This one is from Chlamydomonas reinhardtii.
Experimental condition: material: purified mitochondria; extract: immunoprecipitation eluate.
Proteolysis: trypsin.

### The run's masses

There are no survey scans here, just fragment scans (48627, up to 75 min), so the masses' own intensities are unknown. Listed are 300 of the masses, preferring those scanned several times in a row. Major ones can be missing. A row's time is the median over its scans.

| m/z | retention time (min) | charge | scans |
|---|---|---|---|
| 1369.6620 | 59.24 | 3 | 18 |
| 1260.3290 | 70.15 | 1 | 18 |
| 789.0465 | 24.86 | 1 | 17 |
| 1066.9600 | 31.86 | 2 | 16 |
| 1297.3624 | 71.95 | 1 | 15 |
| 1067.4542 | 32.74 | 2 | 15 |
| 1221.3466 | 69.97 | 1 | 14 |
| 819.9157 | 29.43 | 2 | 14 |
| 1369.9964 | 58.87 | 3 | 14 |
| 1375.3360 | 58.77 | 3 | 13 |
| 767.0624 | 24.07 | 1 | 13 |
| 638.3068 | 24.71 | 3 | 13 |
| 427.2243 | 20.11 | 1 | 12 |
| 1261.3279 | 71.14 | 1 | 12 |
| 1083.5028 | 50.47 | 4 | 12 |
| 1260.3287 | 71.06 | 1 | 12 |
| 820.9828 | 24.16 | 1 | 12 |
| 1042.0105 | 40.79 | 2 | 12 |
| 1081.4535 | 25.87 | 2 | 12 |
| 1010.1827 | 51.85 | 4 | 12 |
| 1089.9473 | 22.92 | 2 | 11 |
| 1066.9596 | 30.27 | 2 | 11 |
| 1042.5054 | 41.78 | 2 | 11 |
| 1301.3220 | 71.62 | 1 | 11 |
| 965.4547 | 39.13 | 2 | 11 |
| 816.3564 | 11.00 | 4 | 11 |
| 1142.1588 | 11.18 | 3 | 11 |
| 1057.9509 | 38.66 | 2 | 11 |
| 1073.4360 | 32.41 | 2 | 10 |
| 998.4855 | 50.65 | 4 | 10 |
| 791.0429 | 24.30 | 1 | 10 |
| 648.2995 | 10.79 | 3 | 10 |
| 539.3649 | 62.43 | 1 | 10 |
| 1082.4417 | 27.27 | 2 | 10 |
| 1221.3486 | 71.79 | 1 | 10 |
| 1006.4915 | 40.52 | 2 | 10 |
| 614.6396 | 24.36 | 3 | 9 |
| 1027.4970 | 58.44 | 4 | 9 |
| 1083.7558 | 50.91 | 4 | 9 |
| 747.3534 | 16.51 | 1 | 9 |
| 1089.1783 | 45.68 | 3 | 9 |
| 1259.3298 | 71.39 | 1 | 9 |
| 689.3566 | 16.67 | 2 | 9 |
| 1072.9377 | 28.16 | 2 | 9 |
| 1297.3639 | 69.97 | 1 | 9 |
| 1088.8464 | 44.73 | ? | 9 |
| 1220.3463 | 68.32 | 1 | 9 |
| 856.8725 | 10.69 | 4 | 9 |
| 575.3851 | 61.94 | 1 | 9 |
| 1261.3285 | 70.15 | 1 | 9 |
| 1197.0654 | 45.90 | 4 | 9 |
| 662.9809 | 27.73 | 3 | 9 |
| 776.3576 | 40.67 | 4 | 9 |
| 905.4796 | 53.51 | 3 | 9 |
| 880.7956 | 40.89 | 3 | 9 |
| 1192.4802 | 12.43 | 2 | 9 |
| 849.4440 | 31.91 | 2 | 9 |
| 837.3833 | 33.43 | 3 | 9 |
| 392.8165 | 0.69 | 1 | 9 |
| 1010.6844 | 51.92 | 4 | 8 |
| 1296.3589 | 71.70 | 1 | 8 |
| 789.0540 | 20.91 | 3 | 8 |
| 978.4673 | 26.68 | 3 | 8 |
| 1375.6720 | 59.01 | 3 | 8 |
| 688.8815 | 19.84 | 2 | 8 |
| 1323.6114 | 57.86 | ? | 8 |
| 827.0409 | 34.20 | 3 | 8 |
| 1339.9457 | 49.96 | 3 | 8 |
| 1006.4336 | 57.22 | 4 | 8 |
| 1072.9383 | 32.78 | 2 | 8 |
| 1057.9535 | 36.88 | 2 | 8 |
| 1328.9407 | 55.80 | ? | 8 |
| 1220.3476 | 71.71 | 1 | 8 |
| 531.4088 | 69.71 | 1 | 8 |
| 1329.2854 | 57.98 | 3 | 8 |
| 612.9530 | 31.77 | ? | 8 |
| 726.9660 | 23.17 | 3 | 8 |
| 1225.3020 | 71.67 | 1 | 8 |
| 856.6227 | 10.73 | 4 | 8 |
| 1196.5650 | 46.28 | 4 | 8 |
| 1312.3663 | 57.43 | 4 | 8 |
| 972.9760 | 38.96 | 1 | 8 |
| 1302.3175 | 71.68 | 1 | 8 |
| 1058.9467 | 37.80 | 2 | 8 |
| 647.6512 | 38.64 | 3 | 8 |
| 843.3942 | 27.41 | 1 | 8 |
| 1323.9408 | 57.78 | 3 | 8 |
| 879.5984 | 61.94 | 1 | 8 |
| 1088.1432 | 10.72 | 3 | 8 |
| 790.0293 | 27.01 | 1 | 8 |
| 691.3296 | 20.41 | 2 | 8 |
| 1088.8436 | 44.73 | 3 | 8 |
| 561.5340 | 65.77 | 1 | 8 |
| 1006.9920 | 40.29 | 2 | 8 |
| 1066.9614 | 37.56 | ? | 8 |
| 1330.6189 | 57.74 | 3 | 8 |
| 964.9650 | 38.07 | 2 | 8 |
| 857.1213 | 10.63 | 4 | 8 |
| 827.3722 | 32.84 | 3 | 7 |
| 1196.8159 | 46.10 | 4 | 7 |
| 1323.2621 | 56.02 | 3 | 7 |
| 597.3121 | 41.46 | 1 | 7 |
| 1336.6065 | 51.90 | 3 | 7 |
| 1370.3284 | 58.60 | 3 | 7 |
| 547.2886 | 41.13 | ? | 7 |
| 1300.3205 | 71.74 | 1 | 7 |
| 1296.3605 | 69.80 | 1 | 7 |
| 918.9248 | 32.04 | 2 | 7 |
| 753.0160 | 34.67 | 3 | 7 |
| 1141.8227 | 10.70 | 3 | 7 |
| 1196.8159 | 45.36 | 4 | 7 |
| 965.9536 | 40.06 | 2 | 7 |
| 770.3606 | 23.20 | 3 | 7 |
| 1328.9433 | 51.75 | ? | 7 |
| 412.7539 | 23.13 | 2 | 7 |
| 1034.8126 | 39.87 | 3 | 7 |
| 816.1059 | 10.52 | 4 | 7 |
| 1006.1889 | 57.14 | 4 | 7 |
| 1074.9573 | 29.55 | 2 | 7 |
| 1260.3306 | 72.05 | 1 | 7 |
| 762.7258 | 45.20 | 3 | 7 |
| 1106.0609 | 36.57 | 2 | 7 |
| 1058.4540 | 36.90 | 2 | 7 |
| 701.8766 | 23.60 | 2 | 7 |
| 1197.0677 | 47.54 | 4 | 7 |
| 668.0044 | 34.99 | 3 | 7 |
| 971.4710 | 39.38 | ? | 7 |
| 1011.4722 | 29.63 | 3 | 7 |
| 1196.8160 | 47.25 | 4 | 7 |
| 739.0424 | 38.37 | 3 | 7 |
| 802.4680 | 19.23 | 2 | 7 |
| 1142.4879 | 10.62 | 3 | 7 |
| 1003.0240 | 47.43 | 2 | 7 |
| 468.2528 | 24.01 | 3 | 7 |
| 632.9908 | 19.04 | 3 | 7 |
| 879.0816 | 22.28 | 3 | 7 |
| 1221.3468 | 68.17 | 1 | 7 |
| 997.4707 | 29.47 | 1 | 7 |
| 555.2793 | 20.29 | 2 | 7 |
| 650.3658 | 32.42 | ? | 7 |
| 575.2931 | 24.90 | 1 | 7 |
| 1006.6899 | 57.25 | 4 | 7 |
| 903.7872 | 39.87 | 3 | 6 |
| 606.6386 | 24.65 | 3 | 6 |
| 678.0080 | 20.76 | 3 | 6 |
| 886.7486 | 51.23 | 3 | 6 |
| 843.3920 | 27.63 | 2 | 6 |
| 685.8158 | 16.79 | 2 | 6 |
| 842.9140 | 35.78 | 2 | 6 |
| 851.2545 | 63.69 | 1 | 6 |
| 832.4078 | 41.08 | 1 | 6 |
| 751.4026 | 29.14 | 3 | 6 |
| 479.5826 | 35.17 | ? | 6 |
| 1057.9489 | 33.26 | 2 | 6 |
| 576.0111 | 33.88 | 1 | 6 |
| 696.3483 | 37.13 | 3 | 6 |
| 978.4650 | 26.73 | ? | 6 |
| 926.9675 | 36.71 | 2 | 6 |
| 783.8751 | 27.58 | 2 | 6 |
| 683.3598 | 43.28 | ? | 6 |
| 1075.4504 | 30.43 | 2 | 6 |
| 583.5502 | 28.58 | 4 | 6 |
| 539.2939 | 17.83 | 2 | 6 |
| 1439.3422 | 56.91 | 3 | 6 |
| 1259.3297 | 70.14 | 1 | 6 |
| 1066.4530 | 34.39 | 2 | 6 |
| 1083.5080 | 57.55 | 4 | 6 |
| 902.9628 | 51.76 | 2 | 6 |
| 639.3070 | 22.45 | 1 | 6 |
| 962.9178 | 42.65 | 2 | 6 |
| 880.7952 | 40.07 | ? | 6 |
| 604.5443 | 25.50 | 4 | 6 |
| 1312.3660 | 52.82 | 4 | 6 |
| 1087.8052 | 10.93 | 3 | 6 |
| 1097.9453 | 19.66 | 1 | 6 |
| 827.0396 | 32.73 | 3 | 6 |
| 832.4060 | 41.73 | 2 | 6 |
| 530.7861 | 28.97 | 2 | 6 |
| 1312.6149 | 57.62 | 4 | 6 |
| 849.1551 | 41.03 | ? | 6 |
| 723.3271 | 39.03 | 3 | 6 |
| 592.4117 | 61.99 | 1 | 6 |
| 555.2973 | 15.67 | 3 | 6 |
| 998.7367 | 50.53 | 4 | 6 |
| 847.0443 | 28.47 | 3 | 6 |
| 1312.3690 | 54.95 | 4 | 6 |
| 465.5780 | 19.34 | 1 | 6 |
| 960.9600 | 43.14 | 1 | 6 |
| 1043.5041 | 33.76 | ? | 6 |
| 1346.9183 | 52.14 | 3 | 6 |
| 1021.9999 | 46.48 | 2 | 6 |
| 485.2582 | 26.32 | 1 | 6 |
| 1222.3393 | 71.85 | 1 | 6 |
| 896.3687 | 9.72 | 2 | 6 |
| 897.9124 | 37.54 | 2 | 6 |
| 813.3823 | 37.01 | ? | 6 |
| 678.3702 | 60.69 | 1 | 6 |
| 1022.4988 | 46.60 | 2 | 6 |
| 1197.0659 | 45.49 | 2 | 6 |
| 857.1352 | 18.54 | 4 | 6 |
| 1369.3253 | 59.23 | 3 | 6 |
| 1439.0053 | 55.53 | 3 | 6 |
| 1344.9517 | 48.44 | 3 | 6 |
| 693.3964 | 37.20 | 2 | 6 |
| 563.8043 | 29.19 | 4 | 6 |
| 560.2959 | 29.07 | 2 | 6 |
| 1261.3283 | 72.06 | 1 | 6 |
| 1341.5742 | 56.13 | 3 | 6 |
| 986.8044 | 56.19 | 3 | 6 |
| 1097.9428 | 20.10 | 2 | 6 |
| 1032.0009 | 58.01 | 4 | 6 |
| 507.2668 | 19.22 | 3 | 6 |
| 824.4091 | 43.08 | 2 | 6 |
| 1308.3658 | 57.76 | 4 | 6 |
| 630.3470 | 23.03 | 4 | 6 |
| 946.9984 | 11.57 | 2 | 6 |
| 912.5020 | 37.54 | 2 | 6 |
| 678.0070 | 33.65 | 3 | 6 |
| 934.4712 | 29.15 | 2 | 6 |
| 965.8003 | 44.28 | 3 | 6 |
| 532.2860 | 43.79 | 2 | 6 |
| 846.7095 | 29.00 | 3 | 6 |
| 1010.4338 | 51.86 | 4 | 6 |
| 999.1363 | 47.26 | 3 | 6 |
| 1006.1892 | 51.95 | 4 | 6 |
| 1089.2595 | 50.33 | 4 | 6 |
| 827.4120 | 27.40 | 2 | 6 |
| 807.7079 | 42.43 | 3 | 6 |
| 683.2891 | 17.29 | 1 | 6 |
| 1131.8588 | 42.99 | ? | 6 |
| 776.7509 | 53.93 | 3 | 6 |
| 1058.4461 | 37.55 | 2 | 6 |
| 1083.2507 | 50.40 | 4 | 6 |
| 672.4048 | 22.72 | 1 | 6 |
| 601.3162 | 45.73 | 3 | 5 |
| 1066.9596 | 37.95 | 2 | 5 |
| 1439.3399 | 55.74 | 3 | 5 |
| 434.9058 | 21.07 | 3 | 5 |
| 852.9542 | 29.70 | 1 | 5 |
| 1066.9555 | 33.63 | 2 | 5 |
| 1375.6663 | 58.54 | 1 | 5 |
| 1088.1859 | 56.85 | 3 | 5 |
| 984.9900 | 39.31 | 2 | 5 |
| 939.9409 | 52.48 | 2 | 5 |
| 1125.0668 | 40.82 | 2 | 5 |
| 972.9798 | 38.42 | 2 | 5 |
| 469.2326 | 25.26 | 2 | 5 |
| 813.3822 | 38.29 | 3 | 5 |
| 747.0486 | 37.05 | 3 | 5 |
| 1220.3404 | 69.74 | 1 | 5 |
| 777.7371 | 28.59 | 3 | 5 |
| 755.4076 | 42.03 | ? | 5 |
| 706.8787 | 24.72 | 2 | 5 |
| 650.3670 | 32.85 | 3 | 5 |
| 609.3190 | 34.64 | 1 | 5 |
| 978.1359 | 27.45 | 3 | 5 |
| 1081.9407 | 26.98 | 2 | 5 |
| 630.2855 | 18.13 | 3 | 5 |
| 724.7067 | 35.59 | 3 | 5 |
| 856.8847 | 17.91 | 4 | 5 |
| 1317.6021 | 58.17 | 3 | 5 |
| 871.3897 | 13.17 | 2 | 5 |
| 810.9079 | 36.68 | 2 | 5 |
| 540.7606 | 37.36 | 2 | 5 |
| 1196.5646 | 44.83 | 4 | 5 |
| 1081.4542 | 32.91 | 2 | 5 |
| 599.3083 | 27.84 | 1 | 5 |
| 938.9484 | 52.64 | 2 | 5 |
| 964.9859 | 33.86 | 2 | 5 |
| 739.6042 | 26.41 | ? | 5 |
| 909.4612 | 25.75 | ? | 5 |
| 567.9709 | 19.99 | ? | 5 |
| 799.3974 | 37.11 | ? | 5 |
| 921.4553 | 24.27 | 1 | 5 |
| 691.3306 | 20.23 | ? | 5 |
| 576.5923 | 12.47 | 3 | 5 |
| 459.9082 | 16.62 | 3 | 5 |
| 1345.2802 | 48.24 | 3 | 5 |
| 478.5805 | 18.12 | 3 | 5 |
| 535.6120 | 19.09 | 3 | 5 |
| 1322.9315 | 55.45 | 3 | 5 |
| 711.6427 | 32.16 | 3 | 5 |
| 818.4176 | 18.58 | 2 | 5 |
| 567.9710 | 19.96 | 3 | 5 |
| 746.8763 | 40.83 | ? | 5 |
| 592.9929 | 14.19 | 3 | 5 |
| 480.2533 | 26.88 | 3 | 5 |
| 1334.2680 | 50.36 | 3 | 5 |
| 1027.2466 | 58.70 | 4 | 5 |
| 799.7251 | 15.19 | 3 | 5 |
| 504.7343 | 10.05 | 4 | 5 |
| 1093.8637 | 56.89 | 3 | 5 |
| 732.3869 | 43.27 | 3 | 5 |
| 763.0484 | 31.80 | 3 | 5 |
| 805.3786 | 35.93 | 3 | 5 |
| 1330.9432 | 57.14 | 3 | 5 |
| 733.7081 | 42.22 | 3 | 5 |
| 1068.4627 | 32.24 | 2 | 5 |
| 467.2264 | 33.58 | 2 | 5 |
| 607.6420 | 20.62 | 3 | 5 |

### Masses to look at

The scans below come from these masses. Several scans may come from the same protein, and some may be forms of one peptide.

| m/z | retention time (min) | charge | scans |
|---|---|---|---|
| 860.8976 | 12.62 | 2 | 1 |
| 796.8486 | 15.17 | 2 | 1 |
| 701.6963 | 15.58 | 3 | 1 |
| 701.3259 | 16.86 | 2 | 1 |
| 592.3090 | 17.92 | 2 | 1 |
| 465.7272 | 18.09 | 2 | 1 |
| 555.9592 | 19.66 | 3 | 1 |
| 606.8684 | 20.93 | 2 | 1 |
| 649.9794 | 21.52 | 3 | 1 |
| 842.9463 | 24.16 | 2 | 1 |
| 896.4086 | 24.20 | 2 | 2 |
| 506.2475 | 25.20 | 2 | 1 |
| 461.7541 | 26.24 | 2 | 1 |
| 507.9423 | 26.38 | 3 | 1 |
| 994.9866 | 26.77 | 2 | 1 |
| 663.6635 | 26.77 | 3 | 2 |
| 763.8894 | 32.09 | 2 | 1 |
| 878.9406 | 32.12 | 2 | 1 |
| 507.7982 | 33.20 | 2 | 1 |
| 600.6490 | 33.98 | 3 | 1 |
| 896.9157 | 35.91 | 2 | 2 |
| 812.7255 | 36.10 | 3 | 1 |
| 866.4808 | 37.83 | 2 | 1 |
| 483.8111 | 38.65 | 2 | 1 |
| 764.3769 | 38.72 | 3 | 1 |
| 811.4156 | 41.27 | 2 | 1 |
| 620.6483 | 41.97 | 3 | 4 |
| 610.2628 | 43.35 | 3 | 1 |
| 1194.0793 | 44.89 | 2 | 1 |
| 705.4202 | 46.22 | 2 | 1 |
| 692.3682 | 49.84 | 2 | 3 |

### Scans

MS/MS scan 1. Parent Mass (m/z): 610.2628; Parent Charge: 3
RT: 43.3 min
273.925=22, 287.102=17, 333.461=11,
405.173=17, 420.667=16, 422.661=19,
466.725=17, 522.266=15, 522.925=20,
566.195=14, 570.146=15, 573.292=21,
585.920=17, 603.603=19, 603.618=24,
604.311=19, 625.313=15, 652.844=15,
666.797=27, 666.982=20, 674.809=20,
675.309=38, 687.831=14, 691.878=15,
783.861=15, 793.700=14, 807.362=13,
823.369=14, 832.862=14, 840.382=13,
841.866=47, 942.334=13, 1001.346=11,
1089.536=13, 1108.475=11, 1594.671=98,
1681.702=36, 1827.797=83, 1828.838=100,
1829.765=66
Proposed peptide: FSDMMEEMC[Carbamidomethyl]HLVATK 90%
From: D-lactate dehydrogenase (cytochrome) (CHLRE_06g288700v5, A8J2E9)
Assignments: y11++ 674.809, b8+ 1001.346, y13+ 1594.671, y14+ 1681.702

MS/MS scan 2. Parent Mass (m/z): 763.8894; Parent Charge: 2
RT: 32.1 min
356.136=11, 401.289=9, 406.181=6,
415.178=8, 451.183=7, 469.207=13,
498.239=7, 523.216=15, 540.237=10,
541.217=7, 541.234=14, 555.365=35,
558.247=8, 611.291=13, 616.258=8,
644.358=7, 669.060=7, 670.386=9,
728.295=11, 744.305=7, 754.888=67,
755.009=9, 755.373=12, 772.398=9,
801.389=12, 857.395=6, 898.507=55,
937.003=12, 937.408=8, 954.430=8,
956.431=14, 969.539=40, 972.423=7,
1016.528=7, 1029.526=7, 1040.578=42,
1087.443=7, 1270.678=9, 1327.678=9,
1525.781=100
Proposed peptide: QAGTEAADLDPGLIR 99%
From: Large ribosomal subunit protein bL9c (CHLRE_06g307950v5, A0A2K3DRF9)
Assignments: y3+ 401.289, b5-H2O+ 469.207, b6-H2O+ 540.237, b6-NH3+ 541.217, y5+ 555.365, b6+ 558.247, y6+ 670.386, b8+ 744.305, p-H2O++ 754.888, p-NH3++ 755.373, b9+ 857.395, y8+ 898.507, b10-H2O+ 954.430, y9+ 969.539, b10+ 972.423, y10+ 1040.578, y12+ 1270.678, y13+ 1327.678

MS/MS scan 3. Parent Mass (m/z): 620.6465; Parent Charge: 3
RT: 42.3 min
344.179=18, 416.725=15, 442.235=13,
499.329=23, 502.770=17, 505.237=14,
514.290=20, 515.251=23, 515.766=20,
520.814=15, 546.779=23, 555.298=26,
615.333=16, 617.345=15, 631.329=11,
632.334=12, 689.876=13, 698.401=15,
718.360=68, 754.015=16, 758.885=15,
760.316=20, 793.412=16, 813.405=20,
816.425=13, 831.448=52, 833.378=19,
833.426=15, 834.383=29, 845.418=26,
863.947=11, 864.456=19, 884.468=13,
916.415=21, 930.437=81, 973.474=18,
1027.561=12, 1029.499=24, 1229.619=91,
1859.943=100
Proposed peptide: GIDRFDEPVLSMRPLD 99%
From: Photosystem II CP43 reaction center protein (psbC, P10898)
Assignments: y3+ 344.179, b4+ 442.235, y9++ 514.290, b9++ 515.251, y5+ 631.329, y6+ 718.360, b13++ 758.885, y7+ 831.448, b7+ 833.378, y14++ 845.418, b15++ 863.947, b15++ 13C 864.456, b8+ 930.437, y9+ 1027.561, b9+ 1029.499, b11+ 1229.619, p+ 1859.943

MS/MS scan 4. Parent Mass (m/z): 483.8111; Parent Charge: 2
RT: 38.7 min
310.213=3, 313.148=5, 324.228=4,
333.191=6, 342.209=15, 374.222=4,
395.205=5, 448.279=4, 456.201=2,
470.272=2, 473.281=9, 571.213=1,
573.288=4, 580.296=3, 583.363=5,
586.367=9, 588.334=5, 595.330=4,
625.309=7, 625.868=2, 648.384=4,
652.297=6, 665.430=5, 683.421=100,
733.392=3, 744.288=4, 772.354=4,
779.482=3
Proposed peptide: GLIPIVGAAR 90%
From: D-lactate dehydrogenase (cytochrome) (CHLRE_06g288700v5, A8J2E9)
Assignments: PIV internal 310.213, LIP internal 324.228, y7++ 342.209, y4+ 374.222, y5+ 473.281, y6+ 586.367, y7+ 683.421, y8-NH3+ 779.482

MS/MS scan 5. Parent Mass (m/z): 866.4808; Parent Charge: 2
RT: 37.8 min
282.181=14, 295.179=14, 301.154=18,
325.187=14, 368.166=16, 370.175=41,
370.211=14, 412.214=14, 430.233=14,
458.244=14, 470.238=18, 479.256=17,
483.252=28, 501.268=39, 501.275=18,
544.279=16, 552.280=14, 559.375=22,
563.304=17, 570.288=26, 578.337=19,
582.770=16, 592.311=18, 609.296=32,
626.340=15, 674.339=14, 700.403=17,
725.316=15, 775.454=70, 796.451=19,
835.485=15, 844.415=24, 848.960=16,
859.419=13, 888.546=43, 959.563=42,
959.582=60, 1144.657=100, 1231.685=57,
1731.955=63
Proposed peptide: AAGTSLSGQAITDSVLIK 90%
From: D-lactate dehydrogenase (cytochrome) (CHLRE_06g288700v5, A8J2E9)
Assignments: b4+ 301.154, b5-H2O+ 370.175, GQAI internal 370.211, b6-H2O+ 483.252, b6+ 501.268, y5+ 559.375, b7-H2O+ 570.288, y7+ 775.454, b10+ 844.415, y8+ 888.546, y9+ 959.582, y11+ 1144.657, y12+ 1231.685, p+ 1731.955

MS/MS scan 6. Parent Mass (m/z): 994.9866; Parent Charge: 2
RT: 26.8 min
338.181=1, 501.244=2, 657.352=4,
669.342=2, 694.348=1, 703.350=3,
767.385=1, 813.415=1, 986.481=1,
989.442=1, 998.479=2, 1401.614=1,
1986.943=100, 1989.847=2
Proposed peptide: HSLYPAGEAAYATPDNIAK 60%
From: Large ribosomal subunit protein bL9c (CHLRE_06g307950v5, A0A2K3DRF9), if the peptide is right
Assignments: b3+ 338.181, b4+ 501.244, y6+ 657.352, b6+ 669.342, p-NH3++ 986.481

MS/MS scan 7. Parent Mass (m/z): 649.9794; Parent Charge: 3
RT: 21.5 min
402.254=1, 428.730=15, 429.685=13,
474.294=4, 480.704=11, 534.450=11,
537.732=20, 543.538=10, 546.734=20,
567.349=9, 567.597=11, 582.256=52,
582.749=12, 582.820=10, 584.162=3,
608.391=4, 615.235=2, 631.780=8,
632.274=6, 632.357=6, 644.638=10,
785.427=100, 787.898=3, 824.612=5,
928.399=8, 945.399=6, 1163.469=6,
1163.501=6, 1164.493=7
Proposed peptide: RASDSDPESFAPGSAAVGAR 90%
From: Large ribosomal subunit protein bL9c (CHLRE_06g307950v5, A0A2K3DRF9)
Assignments: y10++ 428.730, b8++ 429.685, b10-H2O++ 537.732, b10++ 546.734, b11++ 582.256, b6-NH3+ 615.235, b6+ 632.274, y9+ 785.427, b9+ 945.399, b11+ 1163.501

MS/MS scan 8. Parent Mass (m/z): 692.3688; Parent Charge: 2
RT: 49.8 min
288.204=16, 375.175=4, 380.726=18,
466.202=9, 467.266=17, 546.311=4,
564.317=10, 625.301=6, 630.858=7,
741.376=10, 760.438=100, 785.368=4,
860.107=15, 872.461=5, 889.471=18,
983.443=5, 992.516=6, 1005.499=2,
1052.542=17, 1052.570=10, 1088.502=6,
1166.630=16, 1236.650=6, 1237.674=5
Proposed peptide: FALYEPVEFIR 99%
From: D-lactate dehydrogenase (cytochrome) (CHLRE_06g288700v5, A8J2E9)
Assignments: y2+ 288.204, y6++ 380.726, y4-H2O+ 546.311, y4+ 564.317, y6+ 760.438, y7-NH3+ 872.461, y7+ 889.471, y8+ 1052.542, y10+ 1236.650

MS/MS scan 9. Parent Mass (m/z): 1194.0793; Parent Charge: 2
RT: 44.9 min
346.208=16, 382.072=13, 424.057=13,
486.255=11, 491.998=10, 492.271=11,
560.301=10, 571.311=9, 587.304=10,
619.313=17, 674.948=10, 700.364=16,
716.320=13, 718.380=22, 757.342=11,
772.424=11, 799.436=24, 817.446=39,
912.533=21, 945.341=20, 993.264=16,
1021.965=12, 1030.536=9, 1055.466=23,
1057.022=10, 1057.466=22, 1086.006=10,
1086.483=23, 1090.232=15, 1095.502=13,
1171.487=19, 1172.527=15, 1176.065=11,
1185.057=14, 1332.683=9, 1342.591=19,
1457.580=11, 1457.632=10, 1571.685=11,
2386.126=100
Proposed peptide: VVFVDGTVLDTADPNSC[Carbamidomethyl]TAFMK 90%
From: D-lactate dehydrogenase (cytochrome) (CHLRE_06g288700v5, A8J2E9)
Assignments: b3+ 346.208, b5+ 560.301, b7-H2O+ 700.364, b7+ 718.380, y6+ 757.342, b8-H2O+ 799.436, b8+ 817.446, b9-H2O+ 912.533, y9+ 1055.466, y20-H2O++ 1086.006, y20-NH3++ 1086.483, p-H2O++ 1185.057, b13+ 1332.683, y12+ 1342.591, y13+ 1457.580

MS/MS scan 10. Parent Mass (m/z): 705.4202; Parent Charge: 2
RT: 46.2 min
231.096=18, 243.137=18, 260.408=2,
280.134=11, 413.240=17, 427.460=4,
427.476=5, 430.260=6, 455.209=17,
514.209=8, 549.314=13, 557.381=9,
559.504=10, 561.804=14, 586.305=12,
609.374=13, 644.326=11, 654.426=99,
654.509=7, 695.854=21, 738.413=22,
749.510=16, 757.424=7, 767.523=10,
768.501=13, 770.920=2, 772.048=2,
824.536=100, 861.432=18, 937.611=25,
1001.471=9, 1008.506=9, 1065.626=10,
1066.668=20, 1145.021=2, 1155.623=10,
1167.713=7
Proposed peptide: LETEIGIPIVVAR 99%
From: Light-independent protochlorophyllide reductase subunit N (chlN, A0A218N898)
Assignments: b2+ 243.137, EIGI internal 413.240, b4-H2O+ 455.209, y5+ 557.381, b5+ 586.305, y6+ 654.426, b7-H2O+ 738.413, y7+ 767.523, y8+ 824.536, y9+ 937.611, b10+ 1065.626, y10+ 1066.668, y11+ 1167.713

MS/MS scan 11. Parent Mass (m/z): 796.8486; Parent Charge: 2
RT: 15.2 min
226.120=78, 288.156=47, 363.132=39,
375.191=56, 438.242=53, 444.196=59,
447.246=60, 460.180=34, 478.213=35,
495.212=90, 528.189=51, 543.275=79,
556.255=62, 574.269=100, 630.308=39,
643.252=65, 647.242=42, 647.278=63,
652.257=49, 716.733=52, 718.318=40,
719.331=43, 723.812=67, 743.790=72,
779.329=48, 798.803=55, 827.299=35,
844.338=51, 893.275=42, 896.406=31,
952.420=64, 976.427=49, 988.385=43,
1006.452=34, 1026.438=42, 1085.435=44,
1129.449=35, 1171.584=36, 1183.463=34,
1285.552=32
Proposed peptide: GMSSVGQDNSSPAPATS 90%
From: J domain-containing protein (CHLRE_04g213985v5, A0A2K3DT94)
Assignments: b4+ 363.132, y6+ 543.275, y7+ 630.308, b7+ 647.278, b12-H2O+ 1129.449

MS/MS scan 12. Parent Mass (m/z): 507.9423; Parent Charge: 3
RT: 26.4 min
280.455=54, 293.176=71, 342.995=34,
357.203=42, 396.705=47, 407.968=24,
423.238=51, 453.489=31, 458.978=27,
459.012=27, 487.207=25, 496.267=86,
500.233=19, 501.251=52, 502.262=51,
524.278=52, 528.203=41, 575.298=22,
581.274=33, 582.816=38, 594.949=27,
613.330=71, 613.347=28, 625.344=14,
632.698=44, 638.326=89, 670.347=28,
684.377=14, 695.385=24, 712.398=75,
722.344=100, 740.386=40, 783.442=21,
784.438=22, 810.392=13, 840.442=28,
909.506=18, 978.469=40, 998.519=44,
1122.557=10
Proposed peptide: IRDDLVATNTFTR 99%
From: Uncharacterized protein (CHLRE_01g015850v5, A8HPK6)
Assignments: y7-H2O++ 396.705, y3+ 423.238, p-NH3+++ 502.262, y4+ 524.278, b5+ 613.330, y5+ 638.326, b6-NH3+ 695.385, b6+ 712.398, y6-NH3+ 722.344, b7+ 783.442, b9+ 998.519

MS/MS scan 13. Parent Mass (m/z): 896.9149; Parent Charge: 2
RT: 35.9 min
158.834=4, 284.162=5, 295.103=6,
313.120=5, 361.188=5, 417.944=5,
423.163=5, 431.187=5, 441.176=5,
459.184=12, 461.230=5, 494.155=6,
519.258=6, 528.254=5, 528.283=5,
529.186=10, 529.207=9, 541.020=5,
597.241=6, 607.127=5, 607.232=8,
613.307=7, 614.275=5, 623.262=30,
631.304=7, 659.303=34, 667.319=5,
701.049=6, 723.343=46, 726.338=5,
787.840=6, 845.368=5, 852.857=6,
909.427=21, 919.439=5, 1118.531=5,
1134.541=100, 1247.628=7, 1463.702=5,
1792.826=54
Proposed peptide: SQNESLPQWGFGTEGR 99%
From: Uncharacterized protein (CHLRE_06g261900v5, A8HXB8)
Assignments: b3-NH3+ 313.120, y3+ 361.188, b4-H2O+ 441.176, b4+ 459.184, y5+ 519.258, b5-NH3+ 529.186, b6+ 659.303, y7+ 723.343, y8+ 909.427, y10+ 1134.541, y11+ 1247.628, y13+ 1463.702

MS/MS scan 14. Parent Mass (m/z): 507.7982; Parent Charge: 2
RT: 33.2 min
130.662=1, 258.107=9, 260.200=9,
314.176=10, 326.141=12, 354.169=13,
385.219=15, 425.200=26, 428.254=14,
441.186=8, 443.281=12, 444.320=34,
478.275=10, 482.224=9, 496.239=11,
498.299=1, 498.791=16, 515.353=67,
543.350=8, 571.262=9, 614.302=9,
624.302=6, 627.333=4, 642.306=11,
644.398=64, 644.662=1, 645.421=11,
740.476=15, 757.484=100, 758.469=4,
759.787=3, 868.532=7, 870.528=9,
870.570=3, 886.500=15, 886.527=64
Proposed peptide: GAELEAALLK 99%
From: D-lactate dehydrogenase (cytochrome) (CHLRE_06g288700v5, A8J2E9)
Assignments: b3+ 258.107, y2+ 260.200, y4+ 444.320, b5-H2O+ 482.224, p-H2O++ 498.791, y5+ 515.353, b6+ 571.262, b7-H2O+ 624.302, b7+ 642.306, y6+ 644.398, y7+ 757.484, y8+ 886.527

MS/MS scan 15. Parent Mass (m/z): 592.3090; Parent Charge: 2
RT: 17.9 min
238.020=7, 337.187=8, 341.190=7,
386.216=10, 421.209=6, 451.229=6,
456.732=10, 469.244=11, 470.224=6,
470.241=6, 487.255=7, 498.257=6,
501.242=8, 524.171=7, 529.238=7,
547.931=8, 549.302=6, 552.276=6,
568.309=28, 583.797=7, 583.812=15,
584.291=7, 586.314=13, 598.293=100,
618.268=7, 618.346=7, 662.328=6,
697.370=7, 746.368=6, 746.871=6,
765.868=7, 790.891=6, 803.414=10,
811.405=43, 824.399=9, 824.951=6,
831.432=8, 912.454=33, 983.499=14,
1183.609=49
Proposed peptide: SLATNVPDGGPR 99%
From: Uncharacterized protein (CHLRE_01g015850v5, A8HPK6)
Assignments: y4+ 386.216, y9++ 456.732, b5-H2O+ 469.244, b5-NH3+ 470.224, b5+ 487.255, y5+ 501.242, b6-H2O+ 568.309, p-NH3++ 583.797, b6+ 586.314, y6+ 598.293, y7+ 697.370, y8+ 811.405, b10+ 912.454, y10+ 983.499, p+ 1183.609

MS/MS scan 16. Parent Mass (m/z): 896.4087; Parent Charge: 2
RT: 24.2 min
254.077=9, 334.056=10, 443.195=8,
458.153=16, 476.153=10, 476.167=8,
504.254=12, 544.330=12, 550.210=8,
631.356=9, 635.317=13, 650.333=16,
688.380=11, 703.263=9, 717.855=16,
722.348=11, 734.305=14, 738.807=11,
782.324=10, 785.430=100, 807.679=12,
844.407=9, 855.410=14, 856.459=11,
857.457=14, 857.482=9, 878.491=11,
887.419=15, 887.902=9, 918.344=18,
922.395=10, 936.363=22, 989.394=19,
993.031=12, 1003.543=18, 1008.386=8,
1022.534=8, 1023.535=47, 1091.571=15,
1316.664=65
Proposed peptide: ASDSDPESFAPGSAAVGAR 90%
From: Large ribosomal subunit protein bL9c (CHLRE_06g307950v5, A0A2K3DRF9)
Assignments: b5-H2O+ 458.153, b5+ 476.167, y6+ 544.330, y7+ 631.356, y14-NH3++ 650.333, y8+ 688.380, y9+ 785.430, y10+ 856.459, p-H2O++ 887.419, p-NH3++ 887.902, b9-H2O+ 918.344, b9+ 936.363, b10-H2O+ 989.394, y11+ 1003.543, y14+ 1316.664

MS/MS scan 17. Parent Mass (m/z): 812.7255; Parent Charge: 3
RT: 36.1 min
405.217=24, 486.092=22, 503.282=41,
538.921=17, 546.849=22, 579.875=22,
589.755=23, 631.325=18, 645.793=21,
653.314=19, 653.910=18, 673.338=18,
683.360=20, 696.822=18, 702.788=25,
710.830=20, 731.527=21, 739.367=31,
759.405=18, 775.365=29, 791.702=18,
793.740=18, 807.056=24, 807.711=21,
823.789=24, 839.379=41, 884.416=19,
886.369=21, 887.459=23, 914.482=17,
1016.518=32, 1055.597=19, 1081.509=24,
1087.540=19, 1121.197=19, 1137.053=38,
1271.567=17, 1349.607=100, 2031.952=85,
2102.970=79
Proposed peptide: YGLADVERGMDAAAEQQQGGLEK 90%
From: Large ribosomal subunit protein bL9c (CHLRE_06g307950v5, A0A2K3DRF9)
Assignments: b4+ 405.217, y5+ 503.282, b14++ 710.830, y7+ 759.405, b15++ 775.365, p-NH3+++ 807.056, b16++ 839.379, y8+ 887.459, y9+ 1016.518, y10+ 1087.540, y22++ 1137.053, b13+ 1349.607, y19+ 2031.952, y20+ 2102.970

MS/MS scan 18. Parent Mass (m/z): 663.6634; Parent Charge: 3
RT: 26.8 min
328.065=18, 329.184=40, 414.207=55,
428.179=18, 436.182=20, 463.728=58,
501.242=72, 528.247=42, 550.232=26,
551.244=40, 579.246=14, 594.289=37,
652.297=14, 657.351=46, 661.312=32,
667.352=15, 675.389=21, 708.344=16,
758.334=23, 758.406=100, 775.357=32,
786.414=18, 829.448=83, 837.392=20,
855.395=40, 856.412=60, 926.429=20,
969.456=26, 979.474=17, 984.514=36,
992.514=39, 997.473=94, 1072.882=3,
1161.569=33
Proposed peptide: HSLYPAGEAAYATPDNIAK 90%
From: Large ribosomal subunit protein bL9c (CHLRE_06g307950v5, A0A2K3DRF9)
Assignments: y6++ 329.184, TPDN internal 428.179, b9++ 463.728, b4+ 501.242, y6+ 657.351, b7-H2O+ 708.344, y7+ 758.406, y8+ 829.448, b8-H2O+ 837.392, b8+ 855.395, b9+ 926.429, b10-H2O+ 979.474, y9+ 992.514, b10+ 997.473

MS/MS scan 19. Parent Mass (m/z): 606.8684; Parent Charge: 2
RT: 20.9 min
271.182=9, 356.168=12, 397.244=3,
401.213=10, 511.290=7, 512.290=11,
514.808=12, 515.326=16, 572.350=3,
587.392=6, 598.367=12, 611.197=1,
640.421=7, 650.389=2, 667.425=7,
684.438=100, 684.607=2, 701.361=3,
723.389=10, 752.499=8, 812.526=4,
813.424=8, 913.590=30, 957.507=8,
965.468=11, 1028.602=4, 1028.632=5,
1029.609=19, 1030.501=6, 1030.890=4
Proposed peptide: ALDTKPVVITR 99%
From: Large ribosomal subunit protein bL9c (CHLRE_06g307950v5, A0A2K3DRF9)
Assignments: b5-H2O+ 511.290, y9++ 514.808, y5+ 587.392, p-NH3++ 598.367, y6-NH3+ 667.425, y6+ 684.438, y7+ 812.526, y8+ 913.590, y9+ 1028.602

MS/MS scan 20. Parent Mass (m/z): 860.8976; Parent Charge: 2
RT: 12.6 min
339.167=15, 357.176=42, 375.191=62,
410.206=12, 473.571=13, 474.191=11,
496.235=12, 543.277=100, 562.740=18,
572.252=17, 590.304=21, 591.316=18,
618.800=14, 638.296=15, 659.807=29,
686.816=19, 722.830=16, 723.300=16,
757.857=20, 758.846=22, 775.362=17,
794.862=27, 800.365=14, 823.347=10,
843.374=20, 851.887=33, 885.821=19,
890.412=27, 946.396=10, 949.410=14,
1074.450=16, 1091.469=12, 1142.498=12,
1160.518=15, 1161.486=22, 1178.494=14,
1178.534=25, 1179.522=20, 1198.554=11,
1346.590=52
Proposed peptide: KGMSSVGQDNSSPAPATS 99%
From: J domain-containing protein (CHLRE_04g213985v5, A0A2K3DT94)
Assignments: y4-H2O+ 357.176, y4+ 375.191, y6+ 543.277, b6+ 590.304, b13++ 638.296, b16++ 757.857, b8+ 775.362, p-H2O++ 851.887, b9+ 890.412, y10+ 946.396, y11+ 1074.450, b11+ 1091.469, b12-H2O+ 1160.518, b12-NH3+ 1161.486, b12+ 1178.494, b14+ 1346.590

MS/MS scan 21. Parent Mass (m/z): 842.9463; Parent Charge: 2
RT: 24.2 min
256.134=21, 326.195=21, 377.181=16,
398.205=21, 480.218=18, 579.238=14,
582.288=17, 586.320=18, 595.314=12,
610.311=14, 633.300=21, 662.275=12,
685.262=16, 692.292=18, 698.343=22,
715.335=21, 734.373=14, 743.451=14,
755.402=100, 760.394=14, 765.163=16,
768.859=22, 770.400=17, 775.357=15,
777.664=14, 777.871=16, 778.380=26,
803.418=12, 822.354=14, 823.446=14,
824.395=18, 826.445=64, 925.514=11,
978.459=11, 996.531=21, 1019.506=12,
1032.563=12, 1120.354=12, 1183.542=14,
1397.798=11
Proposed peptide: TTAAATTAAVAPPGSLER 60%
From: Uncharacterized protein (CHLRE_10g457900v5, A0A2K3DBP1), if the peptide is right
Assignments: b3-H2O+ 256.134, b5-H2O+ 398.205, y7+ 755.402, b9+ 760.394, y8+ 826.445, y9+ 925.514, y10+ 996.531

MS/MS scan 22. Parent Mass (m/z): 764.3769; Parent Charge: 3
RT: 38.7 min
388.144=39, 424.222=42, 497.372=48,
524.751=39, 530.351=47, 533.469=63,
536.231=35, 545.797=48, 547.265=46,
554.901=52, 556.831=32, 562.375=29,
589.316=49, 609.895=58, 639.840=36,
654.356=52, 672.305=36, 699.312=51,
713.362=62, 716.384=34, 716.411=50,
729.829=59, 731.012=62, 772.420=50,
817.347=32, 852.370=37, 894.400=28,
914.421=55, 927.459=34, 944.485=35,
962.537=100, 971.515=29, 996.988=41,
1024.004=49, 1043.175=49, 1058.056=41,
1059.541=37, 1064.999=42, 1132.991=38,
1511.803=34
Proposed peptide: GAFGENSPGPVTSQFVSSIGPQK 75%
From: Uncharacterized protein (CHLRE_06g261900v5, A8HXB8), if the peptide is right
Assignments: y10++ 545.797, y11++ 589.316, y12++ 639.840, y7+ 716.384, b9+ 817.347, y9+ 962.537

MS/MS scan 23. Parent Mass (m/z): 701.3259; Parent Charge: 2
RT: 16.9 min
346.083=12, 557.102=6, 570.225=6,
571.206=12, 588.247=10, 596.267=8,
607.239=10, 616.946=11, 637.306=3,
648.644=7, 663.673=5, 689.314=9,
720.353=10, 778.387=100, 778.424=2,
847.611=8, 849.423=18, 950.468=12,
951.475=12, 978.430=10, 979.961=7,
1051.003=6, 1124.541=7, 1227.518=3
Proposed peptide: YNSSTAPGFGTSGR 90%
From: Uncharacterized protein (CHLRE_06g261900v5, A8HXB8)
Assignments: b6-NH3+ 607.239, y8+ 778.387, y9+ 849.423, y10+ 950.468, y10+ 13C 951.475, y12+ 1124.541, b13+ 1227.518

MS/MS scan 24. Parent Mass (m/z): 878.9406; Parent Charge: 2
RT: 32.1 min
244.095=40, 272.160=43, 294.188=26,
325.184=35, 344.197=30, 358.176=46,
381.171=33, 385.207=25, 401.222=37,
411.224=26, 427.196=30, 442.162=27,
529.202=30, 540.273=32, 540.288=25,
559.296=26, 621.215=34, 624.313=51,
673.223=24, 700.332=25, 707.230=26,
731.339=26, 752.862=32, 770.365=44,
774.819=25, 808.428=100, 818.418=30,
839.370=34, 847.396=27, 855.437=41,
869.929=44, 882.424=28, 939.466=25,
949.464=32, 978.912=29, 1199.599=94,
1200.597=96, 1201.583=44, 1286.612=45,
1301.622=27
Proposed peptide: SLAAQSPYMAQVATYR 90%
From: Uncharacterized protein (CHLRE_01g015850v5, A8HPK6)
Assignments: b3+ 272.160, b4-H2O+ 325.184, b6-H2O+ 540.273, y14-NH3++ 770.365, y7+ 808.428, b8+ 818.418, p-H2O++ 869.929, y8+ 939.466, y10+ 1199.599, y10+ 13C 1200.597, y11+ 1286.612, b13-NH3+ 1301.622

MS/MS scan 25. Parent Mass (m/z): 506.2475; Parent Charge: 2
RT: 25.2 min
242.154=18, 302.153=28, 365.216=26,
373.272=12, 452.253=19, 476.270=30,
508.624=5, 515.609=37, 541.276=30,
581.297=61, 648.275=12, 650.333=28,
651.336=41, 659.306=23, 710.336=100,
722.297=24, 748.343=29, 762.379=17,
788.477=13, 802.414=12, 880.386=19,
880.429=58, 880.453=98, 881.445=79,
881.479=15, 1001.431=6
Proposed peptide: MGIEESFAK 99%
From: D-lactate dehydrogenase (cytochrome) (CHLRE_06g288700v5, A8J2E9)
Assignments: b3+ 302.153, y3+ 365.216, y4+ 452.253, y5+ 581.297, y6+ 710.336, y8+ 880.453

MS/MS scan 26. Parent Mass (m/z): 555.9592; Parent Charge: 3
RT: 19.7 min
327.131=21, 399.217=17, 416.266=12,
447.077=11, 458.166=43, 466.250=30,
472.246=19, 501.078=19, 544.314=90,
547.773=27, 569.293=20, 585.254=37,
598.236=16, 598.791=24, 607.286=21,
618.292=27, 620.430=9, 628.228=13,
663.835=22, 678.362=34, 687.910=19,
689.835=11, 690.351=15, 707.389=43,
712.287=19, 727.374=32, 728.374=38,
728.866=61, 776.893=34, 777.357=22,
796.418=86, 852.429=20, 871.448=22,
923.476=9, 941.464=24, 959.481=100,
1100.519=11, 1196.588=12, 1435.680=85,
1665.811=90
Proposed peptide: IVEKPDNYYQIQR 99%
From: Light-independent protochlorophyllide reductase subunit N (chlN, A0A218N898)
Assignments: PDN internal 327.131, y3+ 416.266, y4+ 544.314, y9++ 598.791, y5-NH3+ 690.351, y5+ 707.389, y12++ 776.893, b7+ 796.418, b8-H2O+ 941.464, b8+ 959.481, y9+ 1196.588, y11-H2O+ 1435.680

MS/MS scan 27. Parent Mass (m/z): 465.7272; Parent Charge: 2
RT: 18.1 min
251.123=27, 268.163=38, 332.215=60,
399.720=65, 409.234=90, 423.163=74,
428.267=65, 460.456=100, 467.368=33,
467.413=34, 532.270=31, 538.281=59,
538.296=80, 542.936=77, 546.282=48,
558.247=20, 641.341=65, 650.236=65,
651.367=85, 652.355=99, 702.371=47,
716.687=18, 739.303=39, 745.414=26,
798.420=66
Proposed peptide: unassigned

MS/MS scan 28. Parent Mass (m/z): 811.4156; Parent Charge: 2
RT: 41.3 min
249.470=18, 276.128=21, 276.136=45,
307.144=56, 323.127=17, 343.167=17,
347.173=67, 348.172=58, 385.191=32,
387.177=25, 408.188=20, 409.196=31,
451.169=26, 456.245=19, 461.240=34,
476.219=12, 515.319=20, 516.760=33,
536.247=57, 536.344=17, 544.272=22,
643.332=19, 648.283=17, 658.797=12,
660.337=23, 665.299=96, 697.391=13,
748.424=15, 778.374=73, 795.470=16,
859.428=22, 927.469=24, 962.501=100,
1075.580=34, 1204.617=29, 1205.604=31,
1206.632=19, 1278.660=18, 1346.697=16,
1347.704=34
Proposed peptide: FQAAELALLEQTC[Carbamidomethyl]K 99%
From: Light-independent protochlorophyllide reductase subunit N (chlN, A0A218N898)
Assignments: b2+ 276.136, y2+ 307.144, b3+ 347.173, y3+ 408.188, y4+ 536.247, b6+ 660.337, y5+ 665.299, y6+ 778.374, y8+ 962.501, y9+ 1075.580, y10+ 1204.617, y12+ 1346.697

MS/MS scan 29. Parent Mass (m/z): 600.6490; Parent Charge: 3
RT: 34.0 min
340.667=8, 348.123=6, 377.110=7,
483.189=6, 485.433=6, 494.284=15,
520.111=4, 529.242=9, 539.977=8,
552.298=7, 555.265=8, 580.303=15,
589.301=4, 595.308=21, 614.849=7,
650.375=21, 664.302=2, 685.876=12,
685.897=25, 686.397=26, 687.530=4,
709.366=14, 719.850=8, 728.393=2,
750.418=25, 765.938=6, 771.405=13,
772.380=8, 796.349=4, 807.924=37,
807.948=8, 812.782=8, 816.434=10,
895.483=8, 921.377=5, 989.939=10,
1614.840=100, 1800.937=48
Proposed peptide: GQDEAALQSRIEEVVR 90%
From: D-lactate dehydrogenase (cytochrome) (CHLRE_06g288700v5, A8J2E9)
Assignments: b5-H2O+ 483.189, y8++ 494.284, y10++ 614.849, y11++ 650.375, y12++ 685.897, y12++ 13C 686.397, y13++ 750.418, b8-NH3+ 796.349, y14++ 807.924, y14+ 1614.840

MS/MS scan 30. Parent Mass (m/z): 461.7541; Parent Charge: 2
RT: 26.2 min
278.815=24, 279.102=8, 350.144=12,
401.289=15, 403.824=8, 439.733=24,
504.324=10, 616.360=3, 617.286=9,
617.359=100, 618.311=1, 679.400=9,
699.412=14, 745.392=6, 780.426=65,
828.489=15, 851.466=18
Proposed peptide: AAYDTILR 99%
From: J domain-containing protein (CHLRE_04g213985v5, A0A2K3DT94)
Assignments: y3+ 401.289, b6-H2O+ 617.286, y5+ 617.359, y6+ 780.426, y7+ 851.466

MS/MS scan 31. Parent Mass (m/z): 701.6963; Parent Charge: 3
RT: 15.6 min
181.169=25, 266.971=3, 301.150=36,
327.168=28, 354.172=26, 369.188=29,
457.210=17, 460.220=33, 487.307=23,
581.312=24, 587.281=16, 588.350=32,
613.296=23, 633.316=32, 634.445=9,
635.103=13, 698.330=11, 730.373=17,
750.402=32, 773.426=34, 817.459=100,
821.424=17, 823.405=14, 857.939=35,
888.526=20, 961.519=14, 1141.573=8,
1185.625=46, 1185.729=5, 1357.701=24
Proposed peptide: STVTGSAAAATPEAASAATPSKR 90%
From: BP28 C-terminal domain-containing protein (CHLRE_12g548000v5, A0A2K3D6D3)
Assignments: SAAA internal 301.150, y4+ 487.307, y5+ 588.350, y16++ 750.402, y8+ 817.459, y19++ 857.939, y12+ 1185.625, y14+ 1357.701

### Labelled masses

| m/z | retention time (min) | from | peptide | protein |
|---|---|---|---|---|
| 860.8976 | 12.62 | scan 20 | KGMSSVGQDNSSPAPATS | J domain-containing protein (A0A2K3DT94) |
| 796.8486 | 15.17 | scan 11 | GMSSVGQDNSSPAPATS | J domain-containing protein (A0A2K3DT94) |
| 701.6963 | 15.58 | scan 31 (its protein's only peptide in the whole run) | STVTGSAAAATPEAASAATPSKR | BP28 C-terminal domain-containing protein (A0A2K3D6D3) (rests on one peptide) |
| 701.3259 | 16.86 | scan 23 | YNSSTAPGFGTSGR | Uncharacterized protein (A8HXB8) |
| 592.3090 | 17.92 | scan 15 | SLATNVPDGGPR | Uncharacterized protein (A8HPK6) |
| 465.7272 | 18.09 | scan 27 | unlabelled | - |
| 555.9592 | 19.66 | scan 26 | IVEKPDNYYQIQR | chlN |
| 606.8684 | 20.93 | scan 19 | ALDTKPVVITR | Large ribosomal subunit protein bL9c (A0A2K3DRF9) |
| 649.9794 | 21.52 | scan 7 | RASDSDPESFAPGSAAVGAR | Large ribosomal subunit protein bL9c (A0A2K3DRF9) |
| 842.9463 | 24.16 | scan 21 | TTAAATTAAVAPPGSLER (uncertain) | Uncharacterized protein (A0A2K3DBP1), if the peptide is right |
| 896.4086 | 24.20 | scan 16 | ASDSDPESFAPGSAAVGAR | Large ribosomal subunit protein bL9c (A0A2K3DRF9) |
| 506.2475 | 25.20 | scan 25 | MGIEESFAK | D-lactate dehydrogenase (cytochrome) (A8J2E9) |
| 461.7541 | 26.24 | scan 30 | AAYDTILR | J domain-containing protein (A0A2K3DT94) |
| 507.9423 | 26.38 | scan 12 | IRDDLVATNTFTR | Uncharacterized protein (A8HPK6) |
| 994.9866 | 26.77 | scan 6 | HSLYPAGEAAYATPDNIAK (uncertain) | Large ribosomal subunit protein bL9c (A0A2K3DRF9), if the peptide is right |
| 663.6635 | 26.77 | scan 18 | HSLYPAGEAAYATPDNIAK | Large ribosomal subunit protein bL9c (A0A2K3DRF9) |
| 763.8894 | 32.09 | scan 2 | QAGTEAADLDPGLIR | Large ribosomal subunit protein bL9c (A0A2K3DRF9) |
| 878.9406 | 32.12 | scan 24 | SLAAQSPYMAQVATYR | Uncharacterized protein (A8HPK6) |
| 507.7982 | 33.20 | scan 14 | GAELEAALLK | D-lactate dehydrogenase (cytochrome) (A8J2E9) |
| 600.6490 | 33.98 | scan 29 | GQDEAALQSRIEEVVR | D-lactate dehydrogenase (cytochrome) (A8J2E9) |
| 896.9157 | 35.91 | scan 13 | SQNESLPQWGFGTEGR | Uncharacterized protein (A8HXB8) |
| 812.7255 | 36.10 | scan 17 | YGLADVERGMDAAAEQQQGGLEK | Large ribosomal subunit protein bL9c (A0A2K3DRF9) |
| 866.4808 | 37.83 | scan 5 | AAGTSLSGQAITDSVLIK | D-lactate dehydrogenase (cytochrome) (A8J2E9) |
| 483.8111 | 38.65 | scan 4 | GLIPIVGAAR | D-lactate dehydrogenase (cytochrome) (A8J2E9) |
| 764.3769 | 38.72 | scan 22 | GAFGENSPGPVTSQFVSSIGPQK (uncertain) | Uncharacterized protein (A8HXB8), if the peptide is right |
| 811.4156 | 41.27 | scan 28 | FQAAELALLEQTC[Carbamidomethyl]K | chlN |
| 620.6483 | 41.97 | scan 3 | GIDRFDEPVLSMRPLD | psbC |
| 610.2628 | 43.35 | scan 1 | FSDMMEEMC[Carbamidomethyl]HLVATK | D-lactate dehydrogenase (cytochrome) (A8J2E9) |
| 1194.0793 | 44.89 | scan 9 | VVFVDGTVLDTADPNSC[Carbamidomethyl]TAFMK | D-lactate dehydrogenase (cytochrome) (A8J2E9) |
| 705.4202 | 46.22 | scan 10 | LETEIGIPIVVAR | chlN |
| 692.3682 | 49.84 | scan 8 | FALYEPVEFIR | D-lactate dehydrogenase (cytochrome) (A8J2E9) |

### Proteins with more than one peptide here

- Scans 1, 4, 5, 8, 9, 14, 25 and 29: 8 peptides of D-lactate dehydrogenase (cytochrome) (CHLRE_06g288700v5, A8J2E9). These scans cover residues 176-193, 283-304, 456-471, 511-520, 585-599, 921-930, 961-971 and 998-1006 of its 1095 residues.
- Scans 2, 7, 16, 17, 18 and 19: 6 peptides of Large ribosomal subunit protein bL9c (CHLRE_06g307950v5, A0A2K3DRF9). These scans cover residues 94-108, 134-175 and 179-209 of its 304 residues. Scan 6 may belong here too.
- Scans 10, 26 and 28: 3 peptides of Light-independent protochlorophyllide reductase subunit N (chlN, A0A218N898). These scans cover residues 127-139, 367-380 and 389-401 of its 469 residues.
- Scans 11, 20 and 30: 3 peptides of J domain-containing protein (CHLRE_04g213985v5, A0A2K3DT94). These scans cover residues 57-64 and 210-227 of its 227 residues.
- Scans 12, 15 and 24: 3 peptides of Uncharacterized protein (CHLRE_01g015850v5, A8HPK6). These scans cover residues 29-44, 73-84 and 279-291 of its 312 residues.
- Scans 13 and 23: 2 peptides of Uncharacterized protein (CHLRE_06g261900v5, A8HXB8). These scans cover residues 21-36 and 76-89 of its 297 residues. Scan 22 may belong here too.